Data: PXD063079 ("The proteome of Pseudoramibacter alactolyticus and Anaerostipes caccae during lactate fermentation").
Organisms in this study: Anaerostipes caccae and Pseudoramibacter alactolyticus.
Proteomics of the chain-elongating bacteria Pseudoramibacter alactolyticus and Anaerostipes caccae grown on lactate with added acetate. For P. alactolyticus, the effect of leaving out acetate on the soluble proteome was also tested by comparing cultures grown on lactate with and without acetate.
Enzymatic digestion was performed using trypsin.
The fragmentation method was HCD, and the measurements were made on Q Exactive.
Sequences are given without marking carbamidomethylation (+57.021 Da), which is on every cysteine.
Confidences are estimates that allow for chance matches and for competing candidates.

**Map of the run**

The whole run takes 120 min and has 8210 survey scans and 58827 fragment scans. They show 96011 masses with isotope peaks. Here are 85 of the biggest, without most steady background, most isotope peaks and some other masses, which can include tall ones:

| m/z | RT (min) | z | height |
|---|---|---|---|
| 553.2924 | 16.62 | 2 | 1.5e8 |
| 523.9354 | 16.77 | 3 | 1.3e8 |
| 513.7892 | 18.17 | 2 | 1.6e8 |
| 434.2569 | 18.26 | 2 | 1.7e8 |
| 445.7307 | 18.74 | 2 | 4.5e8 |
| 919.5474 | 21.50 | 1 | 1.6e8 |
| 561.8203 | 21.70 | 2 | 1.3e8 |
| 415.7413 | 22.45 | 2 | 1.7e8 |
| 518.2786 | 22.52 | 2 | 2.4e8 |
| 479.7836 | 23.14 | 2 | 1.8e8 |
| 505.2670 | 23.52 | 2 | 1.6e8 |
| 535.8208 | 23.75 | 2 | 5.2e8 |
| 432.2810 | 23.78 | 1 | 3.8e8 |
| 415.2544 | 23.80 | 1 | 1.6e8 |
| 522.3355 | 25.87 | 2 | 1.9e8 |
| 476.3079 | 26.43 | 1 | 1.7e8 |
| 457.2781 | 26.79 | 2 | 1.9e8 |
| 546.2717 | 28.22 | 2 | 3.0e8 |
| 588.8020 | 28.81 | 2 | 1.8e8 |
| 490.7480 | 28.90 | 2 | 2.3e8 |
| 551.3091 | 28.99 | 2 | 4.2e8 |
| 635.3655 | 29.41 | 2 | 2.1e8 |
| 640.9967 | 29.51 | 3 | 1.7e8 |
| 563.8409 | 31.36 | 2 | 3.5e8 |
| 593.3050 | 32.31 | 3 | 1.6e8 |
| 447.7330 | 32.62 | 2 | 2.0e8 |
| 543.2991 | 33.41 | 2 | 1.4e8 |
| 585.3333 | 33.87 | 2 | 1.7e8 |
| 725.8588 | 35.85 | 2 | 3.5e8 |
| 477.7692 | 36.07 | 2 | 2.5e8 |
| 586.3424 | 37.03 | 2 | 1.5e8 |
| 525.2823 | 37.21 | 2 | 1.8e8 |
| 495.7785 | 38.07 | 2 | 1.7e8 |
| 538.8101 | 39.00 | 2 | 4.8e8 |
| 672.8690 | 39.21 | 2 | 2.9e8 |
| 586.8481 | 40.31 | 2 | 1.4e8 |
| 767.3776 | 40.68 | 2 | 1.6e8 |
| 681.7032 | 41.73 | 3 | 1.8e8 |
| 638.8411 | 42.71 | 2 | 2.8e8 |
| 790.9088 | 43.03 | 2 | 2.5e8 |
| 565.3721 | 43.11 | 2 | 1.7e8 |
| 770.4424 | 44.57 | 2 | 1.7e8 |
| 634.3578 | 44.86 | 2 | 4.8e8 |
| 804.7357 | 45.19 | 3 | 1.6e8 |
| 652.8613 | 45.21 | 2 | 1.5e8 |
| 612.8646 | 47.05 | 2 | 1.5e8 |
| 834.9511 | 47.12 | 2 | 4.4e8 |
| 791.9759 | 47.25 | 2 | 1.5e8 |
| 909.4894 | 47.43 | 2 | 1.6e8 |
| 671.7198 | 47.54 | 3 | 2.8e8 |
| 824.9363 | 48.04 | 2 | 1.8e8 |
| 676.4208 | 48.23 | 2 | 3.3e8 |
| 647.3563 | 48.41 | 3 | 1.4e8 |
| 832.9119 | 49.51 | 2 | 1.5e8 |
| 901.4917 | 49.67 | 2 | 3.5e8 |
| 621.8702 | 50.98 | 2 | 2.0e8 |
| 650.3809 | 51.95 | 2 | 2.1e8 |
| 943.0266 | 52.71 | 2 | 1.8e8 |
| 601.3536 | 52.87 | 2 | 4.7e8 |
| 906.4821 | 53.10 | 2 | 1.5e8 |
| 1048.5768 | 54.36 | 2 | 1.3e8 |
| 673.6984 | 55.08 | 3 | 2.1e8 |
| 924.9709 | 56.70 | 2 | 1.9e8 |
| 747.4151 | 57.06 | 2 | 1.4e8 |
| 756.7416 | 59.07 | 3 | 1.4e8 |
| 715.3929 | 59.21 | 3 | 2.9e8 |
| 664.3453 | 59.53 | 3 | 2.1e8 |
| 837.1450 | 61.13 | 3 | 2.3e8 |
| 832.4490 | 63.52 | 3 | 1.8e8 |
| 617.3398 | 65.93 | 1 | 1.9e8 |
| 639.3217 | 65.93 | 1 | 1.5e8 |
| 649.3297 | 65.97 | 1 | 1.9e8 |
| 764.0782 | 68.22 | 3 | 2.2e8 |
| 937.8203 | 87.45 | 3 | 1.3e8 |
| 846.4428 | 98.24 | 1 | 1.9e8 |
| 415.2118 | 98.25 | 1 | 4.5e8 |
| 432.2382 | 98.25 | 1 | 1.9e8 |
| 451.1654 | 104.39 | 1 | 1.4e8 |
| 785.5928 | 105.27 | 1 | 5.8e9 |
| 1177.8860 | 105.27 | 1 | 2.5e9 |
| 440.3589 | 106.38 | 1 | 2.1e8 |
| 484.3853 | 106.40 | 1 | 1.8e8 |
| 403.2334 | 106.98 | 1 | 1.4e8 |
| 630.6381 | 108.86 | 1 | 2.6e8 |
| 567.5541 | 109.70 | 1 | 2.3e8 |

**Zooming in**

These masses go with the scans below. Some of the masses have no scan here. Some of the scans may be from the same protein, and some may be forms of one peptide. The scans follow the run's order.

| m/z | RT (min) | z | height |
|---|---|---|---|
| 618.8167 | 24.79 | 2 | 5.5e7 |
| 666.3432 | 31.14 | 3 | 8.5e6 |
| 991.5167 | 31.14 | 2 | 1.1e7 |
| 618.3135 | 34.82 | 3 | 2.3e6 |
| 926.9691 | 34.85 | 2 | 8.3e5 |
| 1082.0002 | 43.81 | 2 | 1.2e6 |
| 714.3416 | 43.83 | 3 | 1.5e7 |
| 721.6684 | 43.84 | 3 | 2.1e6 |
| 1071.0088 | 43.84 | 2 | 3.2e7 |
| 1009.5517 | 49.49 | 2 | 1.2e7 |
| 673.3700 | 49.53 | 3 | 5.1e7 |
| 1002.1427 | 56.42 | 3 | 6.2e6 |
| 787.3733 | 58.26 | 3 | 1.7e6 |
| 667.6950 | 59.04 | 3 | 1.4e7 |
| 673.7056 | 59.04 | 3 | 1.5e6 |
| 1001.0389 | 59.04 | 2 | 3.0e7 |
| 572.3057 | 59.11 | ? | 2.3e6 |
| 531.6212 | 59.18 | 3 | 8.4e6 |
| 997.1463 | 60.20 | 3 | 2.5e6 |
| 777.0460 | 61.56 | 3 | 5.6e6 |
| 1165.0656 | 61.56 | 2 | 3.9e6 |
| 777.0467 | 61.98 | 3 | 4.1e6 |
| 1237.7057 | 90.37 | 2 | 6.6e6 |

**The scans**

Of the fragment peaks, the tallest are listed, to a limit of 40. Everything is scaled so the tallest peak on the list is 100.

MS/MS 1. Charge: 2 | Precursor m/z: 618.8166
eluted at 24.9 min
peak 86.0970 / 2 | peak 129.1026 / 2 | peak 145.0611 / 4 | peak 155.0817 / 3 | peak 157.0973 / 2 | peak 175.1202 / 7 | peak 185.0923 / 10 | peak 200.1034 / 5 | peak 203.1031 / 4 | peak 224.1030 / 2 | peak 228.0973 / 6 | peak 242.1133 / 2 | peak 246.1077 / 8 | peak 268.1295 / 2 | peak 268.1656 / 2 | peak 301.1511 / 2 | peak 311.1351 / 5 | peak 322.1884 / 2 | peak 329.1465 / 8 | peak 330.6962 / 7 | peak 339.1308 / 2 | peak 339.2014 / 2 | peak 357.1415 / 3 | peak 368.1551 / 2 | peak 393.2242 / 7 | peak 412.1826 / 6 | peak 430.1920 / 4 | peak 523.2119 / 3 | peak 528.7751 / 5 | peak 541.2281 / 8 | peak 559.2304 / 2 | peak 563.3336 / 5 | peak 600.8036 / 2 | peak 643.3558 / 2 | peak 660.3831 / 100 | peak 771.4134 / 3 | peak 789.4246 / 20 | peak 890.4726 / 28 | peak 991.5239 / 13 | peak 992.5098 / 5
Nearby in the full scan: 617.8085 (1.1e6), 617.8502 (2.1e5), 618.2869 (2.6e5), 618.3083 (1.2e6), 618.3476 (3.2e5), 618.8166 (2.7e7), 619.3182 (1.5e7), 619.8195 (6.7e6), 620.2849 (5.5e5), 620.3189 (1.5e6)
Peptide call: SGTTTEPGIAFR, probability 60%; SGTTTEPAVAFR, probability 35%
From: Glucose-6-phosphate isomerase (pgi, B0MH85, Anaerostipes caccae), if the peptide is right
Annotated peaks, assuming the first: 86.0970 = imm. L/I, 145.0611 = b2, 155.0817 = internal-PG, 175.1202 = y1, 185.0923 = internal-TT-H2O, 203.1031 = internal-TT, 228.0973 = b3-H2O, 246.1077 = b3, 268.1656 = internal-PGI, 322.1884 = y2, 329.1465 = b4-H2O, 330.6962 = y6++, 339.2014 = internal-PGIA, 393.2242 = y3, 430.1920 = b5-H2O, 559.2304 = b6-H2O, 563.3336 = y5, 643.3558 = y6-NH3, 660.3831 = y6, 771.4134 = y7-H2O, 789.4246 = y7, 890.4726 = y8, 991.5239 = y9

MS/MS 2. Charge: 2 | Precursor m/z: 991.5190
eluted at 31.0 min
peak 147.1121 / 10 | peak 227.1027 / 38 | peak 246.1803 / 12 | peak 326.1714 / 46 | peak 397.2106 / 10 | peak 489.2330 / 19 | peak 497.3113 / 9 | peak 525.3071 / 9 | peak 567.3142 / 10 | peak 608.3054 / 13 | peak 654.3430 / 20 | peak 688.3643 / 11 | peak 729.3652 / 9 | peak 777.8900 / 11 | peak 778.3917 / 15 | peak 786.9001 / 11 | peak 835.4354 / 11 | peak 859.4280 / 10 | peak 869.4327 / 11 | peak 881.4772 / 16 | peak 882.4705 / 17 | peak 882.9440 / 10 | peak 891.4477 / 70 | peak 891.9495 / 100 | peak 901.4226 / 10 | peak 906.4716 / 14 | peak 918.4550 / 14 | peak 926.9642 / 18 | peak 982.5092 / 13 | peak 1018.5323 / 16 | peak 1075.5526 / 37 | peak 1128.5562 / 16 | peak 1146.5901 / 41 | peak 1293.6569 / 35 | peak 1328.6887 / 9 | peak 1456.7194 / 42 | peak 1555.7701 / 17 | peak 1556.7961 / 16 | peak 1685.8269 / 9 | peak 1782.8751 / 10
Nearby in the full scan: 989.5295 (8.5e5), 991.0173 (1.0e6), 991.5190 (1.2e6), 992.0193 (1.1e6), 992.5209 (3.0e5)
Peptide call: KAPEVYFAGHNISGTYVK picked at isotope +1, probability 99%
From: Glucose-6-phosphate isomerase (pgi, B0MH85, Anaerostipes caccae)
Annotated peaks: 147.1121 = y1, 227.1027 = internal-PE, 246.1803 = y2, 326.1714 = internal-PEV, 397.2106 = internal-APEV, 489.2330 = internal-PEVY, 497.3113 = a5, 525.3071 = b5, 567.3142 = y5, 654.3430 = y6, 688.3643 = b6, 777.8900 = b15-H2O++, 778.3917 = y14++, 786.9001 = b15++, 835.4354 = b7, 859.4280 = b16-H2O++, 881.4772 = y8, 891.4477 = y16++, 891.9495 = y16++ isotope, 906.4716 = b8, 918.4550 = y17-NH3++, 926.9642 = y17++, 982.5092 = prec-NH3++, 1018.5323 = y9, 1075.5526 = y10, 1146.5901 = y11, 1293.6569 = y12, 1456.7194 = y13

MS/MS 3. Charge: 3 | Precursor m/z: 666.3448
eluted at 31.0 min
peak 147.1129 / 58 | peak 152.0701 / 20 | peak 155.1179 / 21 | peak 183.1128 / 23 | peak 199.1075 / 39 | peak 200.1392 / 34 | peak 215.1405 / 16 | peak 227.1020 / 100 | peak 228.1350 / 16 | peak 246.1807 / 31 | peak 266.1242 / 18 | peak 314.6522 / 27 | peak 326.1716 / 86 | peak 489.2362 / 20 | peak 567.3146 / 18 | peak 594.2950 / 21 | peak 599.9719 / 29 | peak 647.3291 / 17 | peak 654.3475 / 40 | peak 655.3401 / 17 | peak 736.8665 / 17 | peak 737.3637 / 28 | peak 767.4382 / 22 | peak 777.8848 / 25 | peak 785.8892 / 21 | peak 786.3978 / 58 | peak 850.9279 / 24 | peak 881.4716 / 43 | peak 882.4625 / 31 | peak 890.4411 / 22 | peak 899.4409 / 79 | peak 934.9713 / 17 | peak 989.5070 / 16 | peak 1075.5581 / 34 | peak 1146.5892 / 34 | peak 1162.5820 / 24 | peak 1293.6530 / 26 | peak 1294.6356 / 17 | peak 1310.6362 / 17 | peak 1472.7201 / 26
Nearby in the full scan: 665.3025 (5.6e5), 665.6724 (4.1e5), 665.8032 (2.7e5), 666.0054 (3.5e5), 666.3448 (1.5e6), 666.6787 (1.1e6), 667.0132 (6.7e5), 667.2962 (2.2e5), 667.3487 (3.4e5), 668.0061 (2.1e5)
Peptide call: no confident match

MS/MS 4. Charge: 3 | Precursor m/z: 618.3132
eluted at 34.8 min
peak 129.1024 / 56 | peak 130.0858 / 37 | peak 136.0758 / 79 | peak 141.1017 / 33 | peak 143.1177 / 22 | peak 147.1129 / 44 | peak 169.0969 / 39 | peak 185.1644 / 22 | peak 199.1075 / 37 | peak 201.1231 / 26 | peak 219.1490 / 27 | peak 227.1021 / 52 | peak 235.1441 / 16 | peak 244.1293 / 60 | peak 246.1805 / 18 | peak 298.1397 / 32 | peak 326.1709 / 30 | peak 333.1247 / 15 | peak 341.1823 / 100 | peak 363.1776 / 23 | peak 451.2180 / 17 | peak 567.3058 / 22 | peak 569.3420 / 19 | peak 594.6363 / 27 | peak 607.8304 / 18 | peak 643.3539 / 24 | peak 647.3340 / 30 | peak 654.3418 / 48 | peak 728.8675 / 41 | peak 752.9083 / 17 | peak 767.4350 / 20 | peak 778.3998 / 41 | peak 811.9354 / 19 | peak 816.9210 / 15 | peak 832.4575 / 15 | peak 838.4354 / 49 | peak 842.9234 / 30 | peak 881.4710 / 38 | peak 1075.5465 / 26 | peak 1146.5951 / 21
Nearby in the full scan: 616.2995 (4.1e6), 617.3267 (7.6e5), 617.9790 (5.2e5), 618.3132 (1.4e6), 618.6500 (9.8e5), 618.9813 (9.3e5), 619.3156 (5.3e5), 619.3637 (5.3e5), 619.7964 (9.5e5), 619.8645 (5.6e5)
Peptide call: APEVYFAGHNISGTYVK, probability 99%
From: Glucose-6-phosphate isomerase (pgi, B0MH85, Anaerostipes caccae)
Annotated peaks: 129.1024 = y1-H2O, 130.0858 = y1-NH3, 136.0758 = imm. Y, 141.1017 = a2, 147.1129 = y1, 169.0969 = b2, 199.1075 = internal-PE-CO, 201.1231 = internal-IS, 227.1021 = internal-PE, 246.1805 = y2, 298.1397 = b3, 326.1709 = internal-PEV, 567.3058 = y5, 594.6363 = y16+++, 647.3340 = y12++, 654.3418 = y6, 728.8675 = y13++, 767.4350 = y7, 778.3998 = y14++, 842.9234 = y15++, 881.4710 = y8, 1075.5465 = y10, 1146.5951 = y11

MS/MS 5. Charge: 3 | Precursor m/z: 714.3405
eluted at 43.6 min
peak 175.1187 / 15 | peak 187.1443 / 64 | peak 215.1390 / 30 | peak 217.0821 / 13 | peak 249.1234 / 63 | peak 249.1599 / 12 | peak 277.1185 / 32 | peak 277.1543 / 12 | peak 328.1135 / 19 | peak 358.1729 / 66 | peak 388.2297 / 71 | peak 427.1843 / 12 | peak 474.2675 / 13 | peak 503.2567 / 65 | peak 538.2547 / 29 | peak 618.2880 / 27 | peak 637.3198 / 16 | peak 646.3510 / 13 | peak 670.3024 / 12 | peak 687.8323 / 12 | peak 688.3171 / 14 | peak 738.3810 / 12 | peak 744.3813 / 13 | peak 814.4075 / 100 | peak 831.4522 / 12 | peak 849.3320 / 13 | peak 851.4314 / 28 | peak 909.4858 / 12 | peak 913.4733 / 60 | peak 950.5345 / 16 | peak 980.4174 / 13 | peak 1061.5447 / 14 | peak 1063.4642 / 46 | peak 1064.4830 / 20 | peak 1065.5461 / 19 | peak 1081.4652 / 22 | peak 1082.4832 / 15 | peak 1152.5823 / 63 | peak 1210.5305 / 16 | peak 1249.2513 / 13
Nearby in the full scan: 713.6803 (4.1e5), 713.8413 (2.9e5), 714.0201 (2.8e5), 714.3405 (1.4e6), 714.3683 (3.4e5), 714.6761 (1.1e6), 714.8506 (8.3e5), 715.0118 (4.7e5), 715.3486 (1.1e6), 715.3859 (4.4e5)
Peptide call: TLATDEGYETFVVPDDVGGR, probability 99%
From: Glucose-6-phosphate isomerase (pgi, B0MH85, Anaerostipes caccae)
Annotated peaks: 175.1187 = y1, 187.1443 = a2, 215.1390 = b2, 217.0821 = internal-TD, 249.1234 = internal-TF, 328.1135 = internal-PDD, 358.1729 = y7++, 388.2297 = y4, 427.1843 = internal-VPDD, 503.2567 = y5, 618.2880 = y6, 670.3024 = b7-H2O, 688.3171 = b7, 814.4075 = y8, 913.4733 = y9, 980.4174 = b9, 1063.4642 = b10-H2O, 1081.4652 = b10, 1210.5305 = b11-H2O

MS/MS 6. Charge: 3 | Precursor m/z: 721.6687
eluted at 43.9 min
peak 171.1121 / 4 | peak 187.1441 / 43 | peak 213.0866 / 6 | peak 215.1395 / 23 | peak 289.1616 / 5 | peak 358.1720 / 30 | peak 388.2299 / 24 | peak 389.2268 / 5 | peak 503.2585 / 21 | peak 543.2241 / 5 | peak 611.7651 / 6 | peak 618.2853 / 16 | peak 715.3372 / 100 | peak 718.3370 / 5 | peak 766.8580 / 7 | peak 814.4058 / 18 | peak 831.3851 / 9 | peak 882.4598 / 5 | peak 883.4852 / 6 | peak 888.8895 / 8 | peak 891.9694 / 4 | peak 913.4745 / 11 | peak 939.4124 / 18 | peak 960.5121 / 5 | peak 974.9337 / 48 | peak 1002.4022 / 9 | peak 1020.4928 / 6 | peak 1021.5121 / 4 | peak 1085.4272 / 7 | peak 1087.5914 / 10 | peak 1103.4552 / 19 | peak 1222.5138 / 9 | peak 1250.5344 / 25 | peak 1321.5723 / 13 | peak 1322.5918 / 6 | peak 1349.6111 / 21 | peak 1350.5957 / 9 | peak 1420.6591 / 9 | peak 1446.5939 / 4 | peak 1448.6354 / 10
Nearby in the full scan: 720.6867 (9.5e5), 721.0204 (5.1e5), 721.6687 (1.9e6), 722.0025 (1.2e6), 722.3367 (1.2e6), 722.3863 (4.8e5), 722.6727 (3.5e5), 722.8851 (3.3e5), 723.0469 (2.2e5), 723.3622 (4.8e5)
Relative to scan 5, this peptide measures about 21.98 Da heavier. The peaks in common include that scan's b2, y4, y5, y6, y7++, y8 and y9. Shifted by that mass: scan 5's b9 to 1002.4022, b10 to 1103.4552.
Peptide call: TLATDEGYETFVVPDDVGGR with a sodium ion in place of a proton (+21.982 Da) (unlocalised), probability 90%
From: Glucose-6-phosphate isomerase (pgi, B0MH85, Anaerostipes caccae)
Annotated peaks: 187.1441 = a2, 213.0866 = internal-PD, 215.1395 = b2, 289.1616 = y3, 358.1720 = y7++, 388.2299 = y4, 503.2585 = y5, 618.2853 = y6, 715.3372 = y7, 766.8580 = y14++, 814.4058 = y8, 831.3851 = y15++, 888.8895 = y16++, 913.4745 = y9, 939.4124 = y17++, 974.9337 = y18++, 1002.4022 = b9, 1085.4272 = b10-H2O, 1103.4552 = b10, 1250.5344 = b11

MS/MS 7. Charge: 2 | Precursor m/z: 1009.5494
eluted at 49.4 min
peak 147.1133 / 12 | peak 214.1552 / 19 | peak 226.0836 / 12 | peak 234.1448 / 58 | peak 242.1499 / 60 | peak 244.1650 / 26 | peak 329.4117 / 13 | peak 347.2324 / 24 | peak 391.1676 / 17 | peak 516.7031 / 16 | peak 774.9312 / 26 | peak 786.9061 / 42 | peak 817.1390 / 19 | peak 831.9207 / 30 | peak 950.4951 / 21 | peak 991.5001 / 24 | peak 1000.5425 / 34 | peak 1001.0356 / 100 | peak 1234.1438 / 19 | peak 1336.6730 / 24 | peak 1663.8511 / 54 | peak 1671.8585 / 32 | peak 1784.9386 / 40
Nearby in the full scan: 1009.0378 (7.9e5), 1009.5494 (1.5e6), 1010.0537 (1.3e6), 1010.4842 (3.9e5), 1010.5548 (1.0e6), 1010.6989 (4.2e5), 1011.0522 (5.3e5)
Peptide call: QLIDVIGDRDFSVNVISK, probability 90%
From: Glucose-6-phosphate isomerase (pgi, B0MH85, Anaerostipes caccae)
Annotated peaks: 147.1133 = y1, 214.1552 = a2, 234.1448 = y2, 242.1499 = b2, 347.2324 = y3, 774.9312 = y14++, 786.9061 = b14++, 991.5001 = y9-NH3, 1000.5425 = prec-H2O++, 1001.0356 = prec-NH3++, 1336.6730 = y12, 1663.8511 = y15, 1671.8585 = b15, 1784.9386 = b16

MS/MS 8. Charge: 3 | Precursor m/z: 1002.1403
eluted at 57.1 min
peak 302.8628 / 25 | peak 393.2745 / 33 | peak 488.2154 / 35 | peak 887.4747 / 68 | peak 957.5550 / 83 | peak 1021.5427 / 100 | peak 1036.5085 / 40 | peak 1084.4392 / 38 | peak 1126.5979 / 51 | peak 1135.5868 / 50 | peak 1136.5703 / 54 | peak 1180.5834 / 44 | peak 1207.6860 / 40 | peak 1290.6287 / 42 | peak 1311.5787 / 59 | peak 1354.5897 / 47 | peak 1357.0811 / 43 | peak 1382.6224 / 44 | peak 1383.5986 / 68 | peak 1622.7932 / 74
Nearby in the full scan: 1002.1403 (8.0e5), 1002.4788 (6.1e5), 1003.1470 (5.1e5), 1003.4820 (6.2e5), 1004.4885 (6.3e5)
Peptide call: GFQDGREM[+15.9949]FLNAPFNENPAM[+15.9949]LYAAIR, probability 60%
From: Glucose-6-phosphate isomerase (pgi, B0MH85, Anaerostipes caccae), if the peptide is right
Annotated peaks: 488.2154 = internal-PFNE, 1021.5427 = y9, 1084.4392 = b9, 1135.5868 = y10, 1311.5787 = b11, 1382.6224 = b12, 1622.7932 = y14

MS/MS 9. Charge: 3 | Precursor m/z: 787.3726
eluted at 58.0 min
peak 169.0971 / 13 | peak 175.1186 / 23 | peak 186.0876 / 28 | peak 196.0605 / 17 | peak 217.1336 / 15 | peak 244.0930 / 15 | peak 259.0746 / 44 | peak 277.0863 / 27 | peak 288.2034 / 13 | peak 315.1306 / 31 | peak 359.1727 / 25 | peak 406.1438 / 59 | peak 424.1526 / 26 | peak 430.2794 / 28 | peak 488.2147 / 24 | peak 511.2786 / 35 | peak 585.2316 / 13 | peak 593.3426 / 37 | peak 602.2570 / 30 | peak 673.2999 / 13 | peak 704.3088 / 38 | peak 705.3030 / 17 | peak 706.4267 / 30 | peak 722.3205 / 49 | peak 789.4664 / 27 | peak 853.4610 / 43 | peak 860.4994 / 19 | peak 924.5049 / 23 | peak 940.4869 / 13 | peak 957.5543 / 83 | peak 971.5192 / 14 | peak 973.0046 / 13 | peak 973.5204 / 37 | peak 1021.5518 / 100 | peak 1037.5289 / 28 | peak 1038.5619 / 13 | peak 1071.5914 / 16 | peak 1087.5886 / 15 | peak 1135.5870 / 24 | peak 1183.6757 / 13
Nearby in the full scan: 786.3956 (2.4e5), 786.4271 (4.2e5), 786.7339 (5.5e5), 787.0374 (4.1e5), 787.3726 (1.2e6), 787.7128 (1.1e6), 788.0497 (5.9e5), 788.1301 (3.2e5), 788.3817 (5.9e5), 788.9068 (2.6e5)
Peptide call: EM[+15.9949]FLNAPFNENPAM[+31.9898]LYAAIR, probability 90%
From: Glucose-6-phosphate isomerase (pgi, B0MH85, Anaerostipes caccae)
Annotated peaks: 175.1186 = y1, 259.0746 = b2-H2O, 277.0863 = b2, 288.2034 = y2, 359.1727 = internal-PFN, 406.1438 = b3-H2O, 424.1526 = b3, 430.2794 = y4, 488.2147 = internal-PFNE, 593.3426 = y5, 602.2570 = internal-PFNEN, 704.3088 = b6-H2O, 705.3030 = b6-NH3, 706.4267 = y6, 722.3205 = b6, 940.4869 = y8

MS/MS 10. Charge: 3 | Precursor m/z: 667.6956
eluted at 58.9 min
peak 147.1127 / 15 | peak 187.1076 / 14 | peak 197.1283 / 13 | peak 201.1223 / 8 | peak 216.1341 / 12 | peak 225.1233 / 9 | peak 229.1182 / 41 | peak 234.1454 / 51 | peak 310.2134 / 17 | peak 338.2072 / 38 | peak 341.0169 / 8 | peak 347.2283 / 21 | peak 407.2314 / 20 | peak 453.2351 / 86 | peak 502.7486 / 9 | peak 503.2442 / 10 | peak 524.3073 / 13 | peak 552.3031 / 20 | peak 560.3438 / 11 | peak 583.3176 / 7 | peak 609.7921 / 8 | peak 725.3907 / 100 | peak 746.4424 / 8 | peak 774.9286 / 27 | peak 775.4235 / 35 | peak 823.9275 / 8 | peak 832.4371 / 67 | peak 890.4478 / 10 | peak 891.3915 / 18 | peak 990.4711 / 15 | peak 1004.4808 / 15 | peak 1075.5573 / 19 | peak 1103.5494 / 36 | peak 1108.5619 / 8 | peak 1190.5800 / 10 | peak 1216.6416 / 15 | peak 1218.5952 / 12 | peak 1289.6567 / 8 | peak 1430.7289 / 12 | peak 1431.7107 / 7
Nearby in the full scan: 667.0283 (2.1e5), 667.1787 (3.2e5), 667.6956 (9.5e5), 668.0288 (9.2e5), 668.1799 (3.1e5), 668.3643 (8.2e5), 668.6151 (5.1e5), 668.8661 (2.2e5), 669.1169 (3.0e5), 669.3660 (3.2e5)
Relative to scan 7, the neutral mass is about 17.02 Da lighter. Recurring here: scan 7's y1, y2, y3 and y14++. Shifted by that mass: that scan's b2 to 225.1233.
Peptide call: [-17.0265]-QLIDVIGDRDFSVNVISK, probability 99%
From: Glucose-6-phosphate isomerase (pgi, B0MH85, Anaerostipes caccae)
Annotated peaks: 147.1127 = y1, 187.1076 = internal-SV, 197.1283 = a2, 201.1223 = internal-IS, 216.1341 = y2-H2O, 225.1233 = b2, 229.1182 = internal-ID, 234.1454 = y2, 310.2134 = a3, 338.2072 = b3, 347.2283 = y3, 453.2351 = b4, 524.3073 = a5, 552.3031 = b5, 560.3438 = y5, 725.3907 = y13++, 746.4424 = y7, 774.9286 = y14++, 775.4235 = y14++ isotope, 823.9275 = y15-NH3++, 832.4371 = y15++, 1108.5619 = b10

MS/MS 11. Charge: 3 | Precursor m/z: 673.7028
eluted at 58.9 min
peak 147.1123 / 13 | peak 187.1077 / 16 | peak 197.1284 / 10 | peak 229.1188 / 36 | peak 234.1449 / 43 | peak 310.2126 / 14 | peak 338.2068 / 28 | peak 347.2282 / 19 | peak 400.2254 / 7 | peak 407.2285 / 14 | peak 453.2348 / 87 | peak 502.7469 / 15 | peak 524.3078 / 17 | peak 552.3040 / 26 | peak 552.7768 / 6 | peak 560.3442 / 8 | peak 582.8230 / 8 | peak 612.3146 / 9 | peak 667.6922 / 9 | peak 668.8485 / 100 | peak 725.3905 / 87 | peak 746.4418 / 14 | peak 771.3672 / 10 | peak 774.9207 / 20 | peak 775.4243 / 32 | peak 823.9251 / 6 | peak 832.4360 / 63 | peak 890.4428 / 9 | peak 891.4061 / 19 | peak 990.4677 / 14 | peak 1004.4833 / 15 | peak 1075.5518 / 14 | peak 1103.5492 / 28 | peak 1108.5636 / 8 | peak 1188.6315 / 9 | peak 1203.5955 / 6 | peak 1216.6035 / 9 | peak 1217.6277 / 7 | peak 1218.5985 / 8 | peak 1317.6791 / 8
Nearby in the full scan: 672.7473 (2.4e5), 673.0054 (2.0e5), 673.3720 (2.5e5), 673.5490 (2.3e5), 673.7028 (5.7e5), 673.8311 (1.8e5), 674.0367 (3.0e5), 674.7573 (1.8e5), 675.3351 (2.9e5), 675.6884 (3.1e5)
Peptide call: QLIDVIGDRDFSVNVISK picked at isotope +1, probability 90%; Q[+0.9840]LIDVIGDRDFSVNVISK, probability 10%
From: Glucose-6-phosphate isomerase (pgi, B0MH85, Anaerostipes caccae)
Annotated peaks, assuming the first: 147.1123 = y1, 187.1077 = internal-SV, 229.1188 = internal-ID, 234.1449 = y2, 338.2068 = b3-NH3, 347.2282 = y3, 453.2348 = b4-NH3, 552.3040 = b5-NH3, 560.3442 = y5, 582.8230 = y10++, 667.6922 = prec-NH3+++, 668.8485 = y12++, 725.3905 = y13++, 746.4418 = y7, 774.9207 = y14++, 775.4243 = y14++ isotope, 823.9251 = y15-NH3++, 832.4360 = y15++, 1108.5636 = b10-NH3

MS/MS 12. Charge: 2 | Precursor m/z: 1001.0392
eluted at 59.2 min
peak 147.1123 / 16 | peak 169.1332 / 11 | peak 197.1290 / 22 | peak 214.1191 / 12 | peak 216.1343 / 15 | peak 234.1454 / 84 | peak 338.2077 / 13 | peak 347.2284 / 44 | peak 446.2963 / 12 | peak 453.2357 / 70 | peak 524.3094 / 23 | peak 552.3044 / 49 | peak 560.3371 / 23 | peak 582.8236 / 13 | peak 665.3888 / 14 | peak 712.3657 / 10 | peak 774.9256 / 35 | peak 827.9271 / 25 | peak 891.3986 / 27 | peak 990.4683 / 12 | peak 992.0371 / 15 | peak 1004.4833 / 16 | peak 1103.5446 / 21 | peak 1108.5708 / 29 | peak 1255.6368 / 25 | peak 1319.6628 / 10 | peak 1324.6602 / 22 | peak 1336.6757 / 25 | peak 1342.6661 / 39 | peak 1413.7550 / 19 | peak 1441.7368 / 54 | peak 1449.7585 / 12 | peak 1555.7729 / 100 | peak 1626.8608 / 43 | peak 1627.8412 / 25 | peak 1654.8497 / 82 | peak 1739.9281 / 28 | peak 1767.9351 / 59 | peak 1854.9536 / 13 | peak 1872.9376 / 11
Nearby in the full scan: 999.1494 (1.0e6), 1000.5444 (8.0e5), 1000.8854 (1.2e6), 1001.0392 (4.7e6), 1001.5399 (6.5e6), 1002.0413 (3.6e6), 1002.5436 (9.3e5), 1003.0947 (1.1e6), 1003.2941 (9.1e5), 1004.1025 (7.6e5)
The same neutral mass as scan 10, in a different charge state and at about the same time. The peaks in common include scan 10's b4, b5, b10, y1, y2, y3, y5 and y14++.
Peptide call: [-17.0265]-QLIDVIGDRDFSVNVISK, probability 99%
From: Glucose-6-phosphate isomerase (pgi, B0MH85, Anaerostipes caccae)
Annotated peaks: 147.1123 = y1, 197.1290 = a2, 214.1191 = internal-VN, 216.1343 = y2-H2O, 234.1454 = y2, 338.2077 = b3, 347.2284 = y3, 446.2963 = y4, 453.2357 = b4, 524.3094 = a5, 552.3044 = b5, 560.3371 = y5, 582.8236 = y10++, 665.3888 = b6, 712.3657 = b13-H2O++, 774.9256 = y14++, 827.9271 = b15++, 992.0371 = prec-H2O++, 1108.5708 = b10, 1255.6368 = b11, 1319.6628 = y12-NH3, 1324.6602 = b12-H2O, 1336.6757 = y12, 1342.6661 = b12, 1441.7368 = b13, 1449.7585 = y13, 1555.7729 = b14, 1626.8608 = a15, 1654.8497 = b15, 1739.9281 = a16, 1767.9351 = b16, 1854.9536 = b17

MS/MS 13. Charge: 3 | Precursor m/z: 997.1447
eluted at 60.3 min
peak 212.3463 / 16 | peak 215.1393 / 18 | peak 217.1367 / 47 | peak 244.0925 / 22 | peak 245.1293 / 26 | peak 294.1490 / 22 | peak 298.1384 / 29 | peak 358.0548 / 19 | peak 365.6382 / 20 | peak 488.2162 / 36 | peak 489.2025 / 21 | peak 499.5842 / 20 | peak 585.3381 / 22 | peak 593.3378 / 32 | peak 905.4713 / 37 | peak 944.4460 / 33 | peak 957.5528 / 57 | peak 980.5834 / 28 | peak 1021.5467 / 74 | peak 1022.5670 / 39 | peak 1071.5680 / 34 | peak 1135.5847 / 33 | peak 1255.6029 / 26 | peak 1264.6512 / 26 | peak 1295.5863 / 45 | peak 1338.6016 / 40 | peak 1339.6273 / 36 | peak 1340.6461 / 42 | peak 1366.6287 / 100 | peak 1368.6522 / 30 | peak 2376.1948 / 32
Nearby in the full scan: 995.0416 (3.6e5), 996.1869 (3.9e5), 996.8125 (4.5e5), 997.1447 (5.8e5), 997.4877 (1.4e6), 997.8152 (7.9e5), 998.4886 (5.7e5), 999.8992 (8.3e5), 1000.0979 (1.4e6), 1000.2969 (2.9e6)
Peptide call: GFQDGREMFLNAPFNENPAM[+15.9949]LYAAIR picked at isotope +1, probability 50%
From: Glucose-6-phosphate isomerase (pgi, B0MH85, Anaerostipes caccae), if the peptide is right
Annotated peaks: 488.2162 = internal-PFNE, 593.3378 = y5, 957.5528 = y9-CH4SO, 1021.5467 = y9, 1135.5847 = y10, 1264.6512 = y11, 1295.5863 = b11, 1366.6287 = b12

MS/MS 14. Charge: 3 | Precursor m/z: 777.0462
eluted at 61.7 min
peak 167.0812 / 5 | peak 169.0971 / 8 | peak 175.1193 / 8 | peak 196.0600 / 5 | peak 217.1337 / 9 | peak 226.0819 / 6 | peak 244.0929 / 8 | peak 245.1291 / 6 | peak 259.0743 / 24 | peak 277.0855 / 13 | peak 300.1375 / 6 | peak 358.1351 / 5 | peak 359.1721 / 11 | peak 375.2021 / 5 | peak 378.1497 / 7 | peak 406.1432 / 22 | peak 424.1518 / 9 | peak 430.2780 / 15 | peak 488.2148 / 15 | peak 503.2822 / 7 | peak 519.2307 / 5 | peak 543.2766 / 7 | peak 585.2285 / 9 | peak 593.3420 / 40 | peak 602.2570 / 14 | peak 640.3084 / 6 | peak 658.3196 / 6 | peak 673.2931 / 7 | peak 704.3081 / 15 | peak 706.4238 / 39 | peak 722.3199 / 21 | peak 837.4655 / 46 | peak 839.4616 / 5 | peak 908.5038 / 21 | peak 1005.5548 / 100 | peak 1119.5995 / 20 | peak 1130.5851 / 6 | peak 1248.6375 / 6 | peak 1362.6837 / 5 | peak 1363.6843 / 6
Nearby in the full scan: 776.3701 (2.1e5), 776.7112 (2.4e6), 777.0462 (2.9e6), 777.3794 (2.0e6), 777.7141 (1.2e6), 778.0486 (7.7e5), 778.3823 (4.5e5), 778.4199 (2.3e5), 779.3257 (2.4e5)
Peptide call: EM[+15.9949]FLNAPFNENPAMLYAAIR picked at isotope +1, probability 99%
From: Glucose-6-phosphate isomerase (pgi, B0MH85, Anaerostipes caccae)
Annotated peaks: 169.0971 = internal-AP, 175.1193 = y1, 217.1337 = internal-PF-CO, 226.0819 = internal-NE-H2O, 244.0929 = internal-NE, 245.1291 = internal-PF, 259.0743 = b2-H2O, 277.0855 = b2, 300.1375 = internal-PAM, 358.1351 = internal-NEN, 359.1721 = internal-PFN, 375.2021 = internal-FLN, 406.1432 = b3-H2O, 424.1518 = b3, 430.2780 = y4, 488.2148 = internal-PFNE, 503.2822 = y9++, 519.2307 = b4-H2O, 593.3420 = y5, 602.2570 = internal-PFNEN, 658.3196 = b6-CH4SO, 704.3081 = b6-H2O, 706.4238 = y6, 722.3199 = b6, 837.4655 = y7, 908.5038 = y8, 1005.5548 = y9, 1119.5995 = y10, 1248.6375 = y11, 1362.6837 = y12, 1363.6843 = y12 isotope

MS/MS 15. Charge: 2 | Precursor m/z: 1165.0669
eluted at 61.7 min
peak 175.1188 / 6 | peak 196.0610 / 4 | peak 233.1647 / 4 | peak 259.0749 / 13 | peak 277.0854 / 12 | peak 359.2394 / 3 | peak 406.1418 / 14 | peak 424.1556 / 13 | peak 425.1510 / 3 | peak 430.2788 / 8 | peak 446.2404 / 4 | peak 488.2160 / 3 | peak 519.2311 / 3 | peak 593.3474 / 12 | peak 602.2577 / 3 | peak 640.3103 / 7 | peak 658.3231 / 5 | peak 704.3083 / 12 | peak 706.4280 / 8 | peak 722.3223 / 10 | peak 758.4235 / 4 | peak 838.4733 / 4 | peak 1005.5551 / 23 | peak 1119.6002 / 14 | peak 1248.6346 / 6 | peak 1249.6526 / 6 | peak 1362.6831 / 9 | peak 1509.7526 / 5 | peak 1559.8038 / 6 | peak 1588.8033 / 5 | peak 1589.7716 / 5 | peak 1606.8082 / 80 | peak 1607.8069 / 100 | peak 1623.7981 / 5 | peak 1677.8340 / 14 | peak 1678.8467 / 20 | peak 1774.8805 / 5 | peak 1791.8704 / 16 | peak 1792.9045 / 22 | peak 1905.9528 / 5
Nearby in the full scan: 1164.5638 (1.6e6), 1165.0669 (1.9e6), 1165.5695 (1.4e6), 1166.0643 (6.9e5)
Peptide call: EM[+15.9949]FLNAPFNENPAMLYAAIR picked at isotope +1, probability 99%
From: Glucose-6-phosphate isomerase (pgi, B0MH85, Anaerostipes caccae)
Annotated peaks: 175.1188 = y1, 259.0749 = b2-H2O, 277.0854 = b2, 359.2394 = y3, 406.1418 = b3-H2O, 424.1556 = b3, 430.2788 = y4, 446.2404 = internal-FLNA, 488.2160 = internal-PFNE, 519.2311 = b4-H2O, 593.3474 = y5, 602.2577 = internal-PFNEN, 658.3231 = b6-CH4SO, 704.3083 = b6-H2O, 706.4280 = y6, 722.3223 = b6, 1005.5551 = y9, 1119.6002 = y10, 1248.6346 = y11, 1362.6831 = y12, 1509.7526 = y13, 1588.8033 = y14-H2O, 1589.7716 = y14-NH3, 1606.8082 = y14, 1607.8069 = y14 isotope, 1677.8340 = y15, 1678.8467 = y15 isotope, 1774.8805 = y16-NH3, 1791.8704 = y16

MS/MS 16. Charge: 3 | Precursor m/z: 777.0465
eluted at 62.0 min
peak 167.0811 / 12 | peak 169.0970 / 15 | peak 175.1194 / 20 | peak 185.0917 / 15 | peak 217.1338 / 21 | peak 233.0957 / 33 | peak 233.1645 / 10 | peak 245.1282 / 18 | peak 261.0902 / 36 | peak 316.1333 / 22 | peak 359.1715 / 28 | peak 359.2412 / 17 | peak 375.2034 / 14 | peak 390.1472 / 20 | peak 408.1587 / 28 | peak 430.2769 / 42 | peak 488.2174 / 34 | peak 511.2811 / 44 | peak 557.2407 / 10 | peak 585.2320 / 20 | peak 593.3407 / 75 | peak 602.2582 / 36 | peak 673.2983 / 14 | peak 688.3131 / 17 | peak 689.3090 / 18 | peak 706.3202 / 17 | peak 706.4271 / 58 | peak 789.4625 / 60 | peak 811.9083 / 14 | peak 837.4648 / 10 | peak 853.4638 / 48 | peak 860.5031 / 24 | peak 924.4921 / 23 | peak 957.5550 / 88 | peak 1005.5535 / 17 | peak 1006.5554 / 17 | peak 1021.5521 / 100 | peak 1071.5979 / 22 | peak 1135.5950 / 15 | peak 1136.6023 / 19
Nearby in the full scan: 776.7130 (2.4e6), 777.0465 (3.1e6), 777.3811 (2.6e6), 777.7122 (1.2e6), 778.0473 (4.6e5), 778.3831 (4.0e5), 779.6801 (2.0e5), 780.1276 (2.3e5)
Peptide call: EMFLNAPFNENPAM[+15.9949]LYAAIR picked at isotope +1, probability 98%
From: Glucose-6-phosphate isomerase (pgi, B0MH85, Anaerostipes caccae)
Annotated peaks: 169.0970 = internal-AP, 175.1194 = y1, 217.1338 = internal-PF-CO, 233.0957 = a2, 245.1282 = internal-PF, 261.0902 = b2, 316.1333 = internal-PAM[+15.9949], 359.1715 = internal-PFN, 359.2412 = y3, 375.2034 = internal-FLN, 390.1472 = b3-H2O, 408.1587 = b3, 430.2769 = y4, 488.2174 = internal-PFNE, 511.2811 = y9++, 593.3407 = y5, 602.2582 = internal-PFNEN, 688.3131 = b6-H2O, 706.3202 = b6, 706.4271 = y6, 789.4625 = y7-CH4SO, 811.9083 = y14++, 853.4638 = y7, 860.5031 = y8-CH4SO, 924.4921 = y8, 957.5550 = y9-CH4SO, 1021.5521 = y9, 1071.5979 = y10-CH4SO, 1135.5950 = y10, 1136.6023 = y10 isotope

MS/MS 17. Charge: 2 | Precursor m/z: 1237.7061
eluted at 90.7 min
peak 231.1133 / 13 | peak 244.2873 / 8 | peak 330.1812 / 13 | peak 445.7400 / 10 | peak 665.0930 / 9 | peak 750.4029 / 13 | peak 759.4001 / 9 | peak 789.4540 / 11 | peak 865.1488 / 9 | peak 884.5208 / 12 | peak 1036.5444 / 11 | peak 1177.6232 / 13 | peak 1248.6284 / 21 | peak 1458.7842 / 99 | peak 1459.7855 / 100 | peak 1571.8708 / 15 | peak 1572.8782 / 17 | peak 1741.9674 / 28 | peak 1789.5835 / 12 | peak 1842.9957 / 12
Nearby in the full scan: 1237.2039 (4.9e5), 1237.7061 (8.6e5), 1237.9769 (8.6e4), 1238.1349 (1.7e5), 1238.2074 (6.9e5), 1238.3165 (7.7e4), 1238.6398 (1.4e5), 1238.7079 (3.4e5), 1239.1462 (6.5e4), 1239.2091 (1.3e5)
Peptide call: FTVLTAVGLLPIAAAGIDIDEFVK picked at isotope +1, probability 90%
From: Glucose-6-phosphate isomerase (pgi, B0MH85, Anaerostipes caccae)
Annotated peaks: 231.1133 = b2-H2O, 330.1812 = b3-H2O, 750.4029 = y6, 789.4540 = b8, 884.5208 = b9-H2O, 1177.6232 = y11, 1248.6284 = y12, 1458.7842 = y14, 1459.7855 = y14 isotope, 1571.8708 = y15, 1572.8782 = y15 isotope, 1741.9674 = y17

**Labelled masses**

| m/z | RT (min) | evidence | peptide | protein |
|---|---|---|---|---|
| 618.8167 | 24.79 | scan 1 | SGTTTEPGIAFR (uncertain) | pgi, if the peptide is right |
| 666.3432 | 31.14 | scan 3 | unassigned | - |
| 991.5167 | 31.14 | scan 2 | KAPEVYFAGHNISGTYVK picked at isotope +1 | pgi |
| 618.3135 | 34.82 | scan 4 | APEVYFAGHNISGTYVK | pgi |
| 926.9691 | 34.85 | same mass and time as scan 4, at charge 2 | APEVYFAGHNISGTYVK | pgi |
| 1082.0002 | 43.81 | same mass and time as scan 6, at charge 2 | TLATDEGYETFVVPDDVGGR + a sodium ion in place of a proton (+21.982 Da) (site open) | pgi |
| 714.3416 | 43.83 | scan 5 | TLATDEGYETFVVPDDVGGR | pgi |
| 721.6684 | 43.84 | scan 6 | TLATDEGYETFVVPDDVGGR and a sodium ion in place of a proton (+21.982 Da), position not fixed by the fragments | pgi |
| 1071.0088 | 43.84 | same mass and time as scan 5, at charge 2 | TLATDEGYETFVVPDDVGGR | pgi |
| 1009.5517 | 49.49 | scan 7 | QLIDVIGDRDFSVNVISK | pgi |
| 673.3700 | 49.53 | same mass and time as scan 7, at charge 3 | QLIDVIGDRDFSVNVISK | pgi |
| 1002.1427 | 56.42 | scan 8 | GFQDGREM[+15.9949]FLNAPFNENPAM[+15.9949]LYAAIR (uncertain) | pgi, if the peptide is right |
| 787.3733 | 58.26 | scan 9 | EM[+15.9949]FLNAPFNENPAM[+31.9898]LYAAIR | pgi |
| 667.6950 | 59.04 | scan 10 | [-17.0265]-QLIDVIGDRDFSVNVISK | pgi |
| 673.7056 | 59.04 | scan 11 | QLIDVIGDRDFSVNVISK picked at isotope +1 | pgi |
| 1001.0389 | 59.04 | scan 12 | [-17.0265]-QLIDVIGDRDFSVNVISK | pgi |
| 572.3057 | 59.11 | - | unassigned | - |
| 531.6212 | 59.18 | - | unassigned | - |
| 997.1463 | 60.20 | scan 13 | GFQDGREMFLNAPFNENPAM[+15.9949]LYAAIR picked at isotope +1 (uncertain) | pgi, if the peptide is right |
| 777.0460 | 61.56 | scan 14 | EM[+15.9949]FLNAPFNENPAMLYAAIR picked at isotope +1 | pgi |
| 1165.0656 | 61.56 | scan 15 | EM[+15.9949]FLNAPFNENPAMLYAAIR picked at isotope +1 | pgi |
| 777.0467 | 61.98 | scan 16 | EMFLNAPFNENPAM[+15.9949]LYAAIR picked at isotope +1 | pgi |
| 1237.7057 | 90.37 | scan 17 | FTVLTAVGLLPIAAAGIDIDEFVK picked at isotope +1 | pgi |

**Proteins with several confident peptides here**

- Scans 2, 4, 5, 6, 7, 9, 10, 11, 12, 14, 15, 16 and 17: 6 peptides of Glucose-6-phosphate isomerase (pgi, B0MH85, Anaerostipes caccae). These scans cover residues 109-144, 188-231 and 238-257 of its 448 residues. Scans 1, 8 and 13 may belong here too.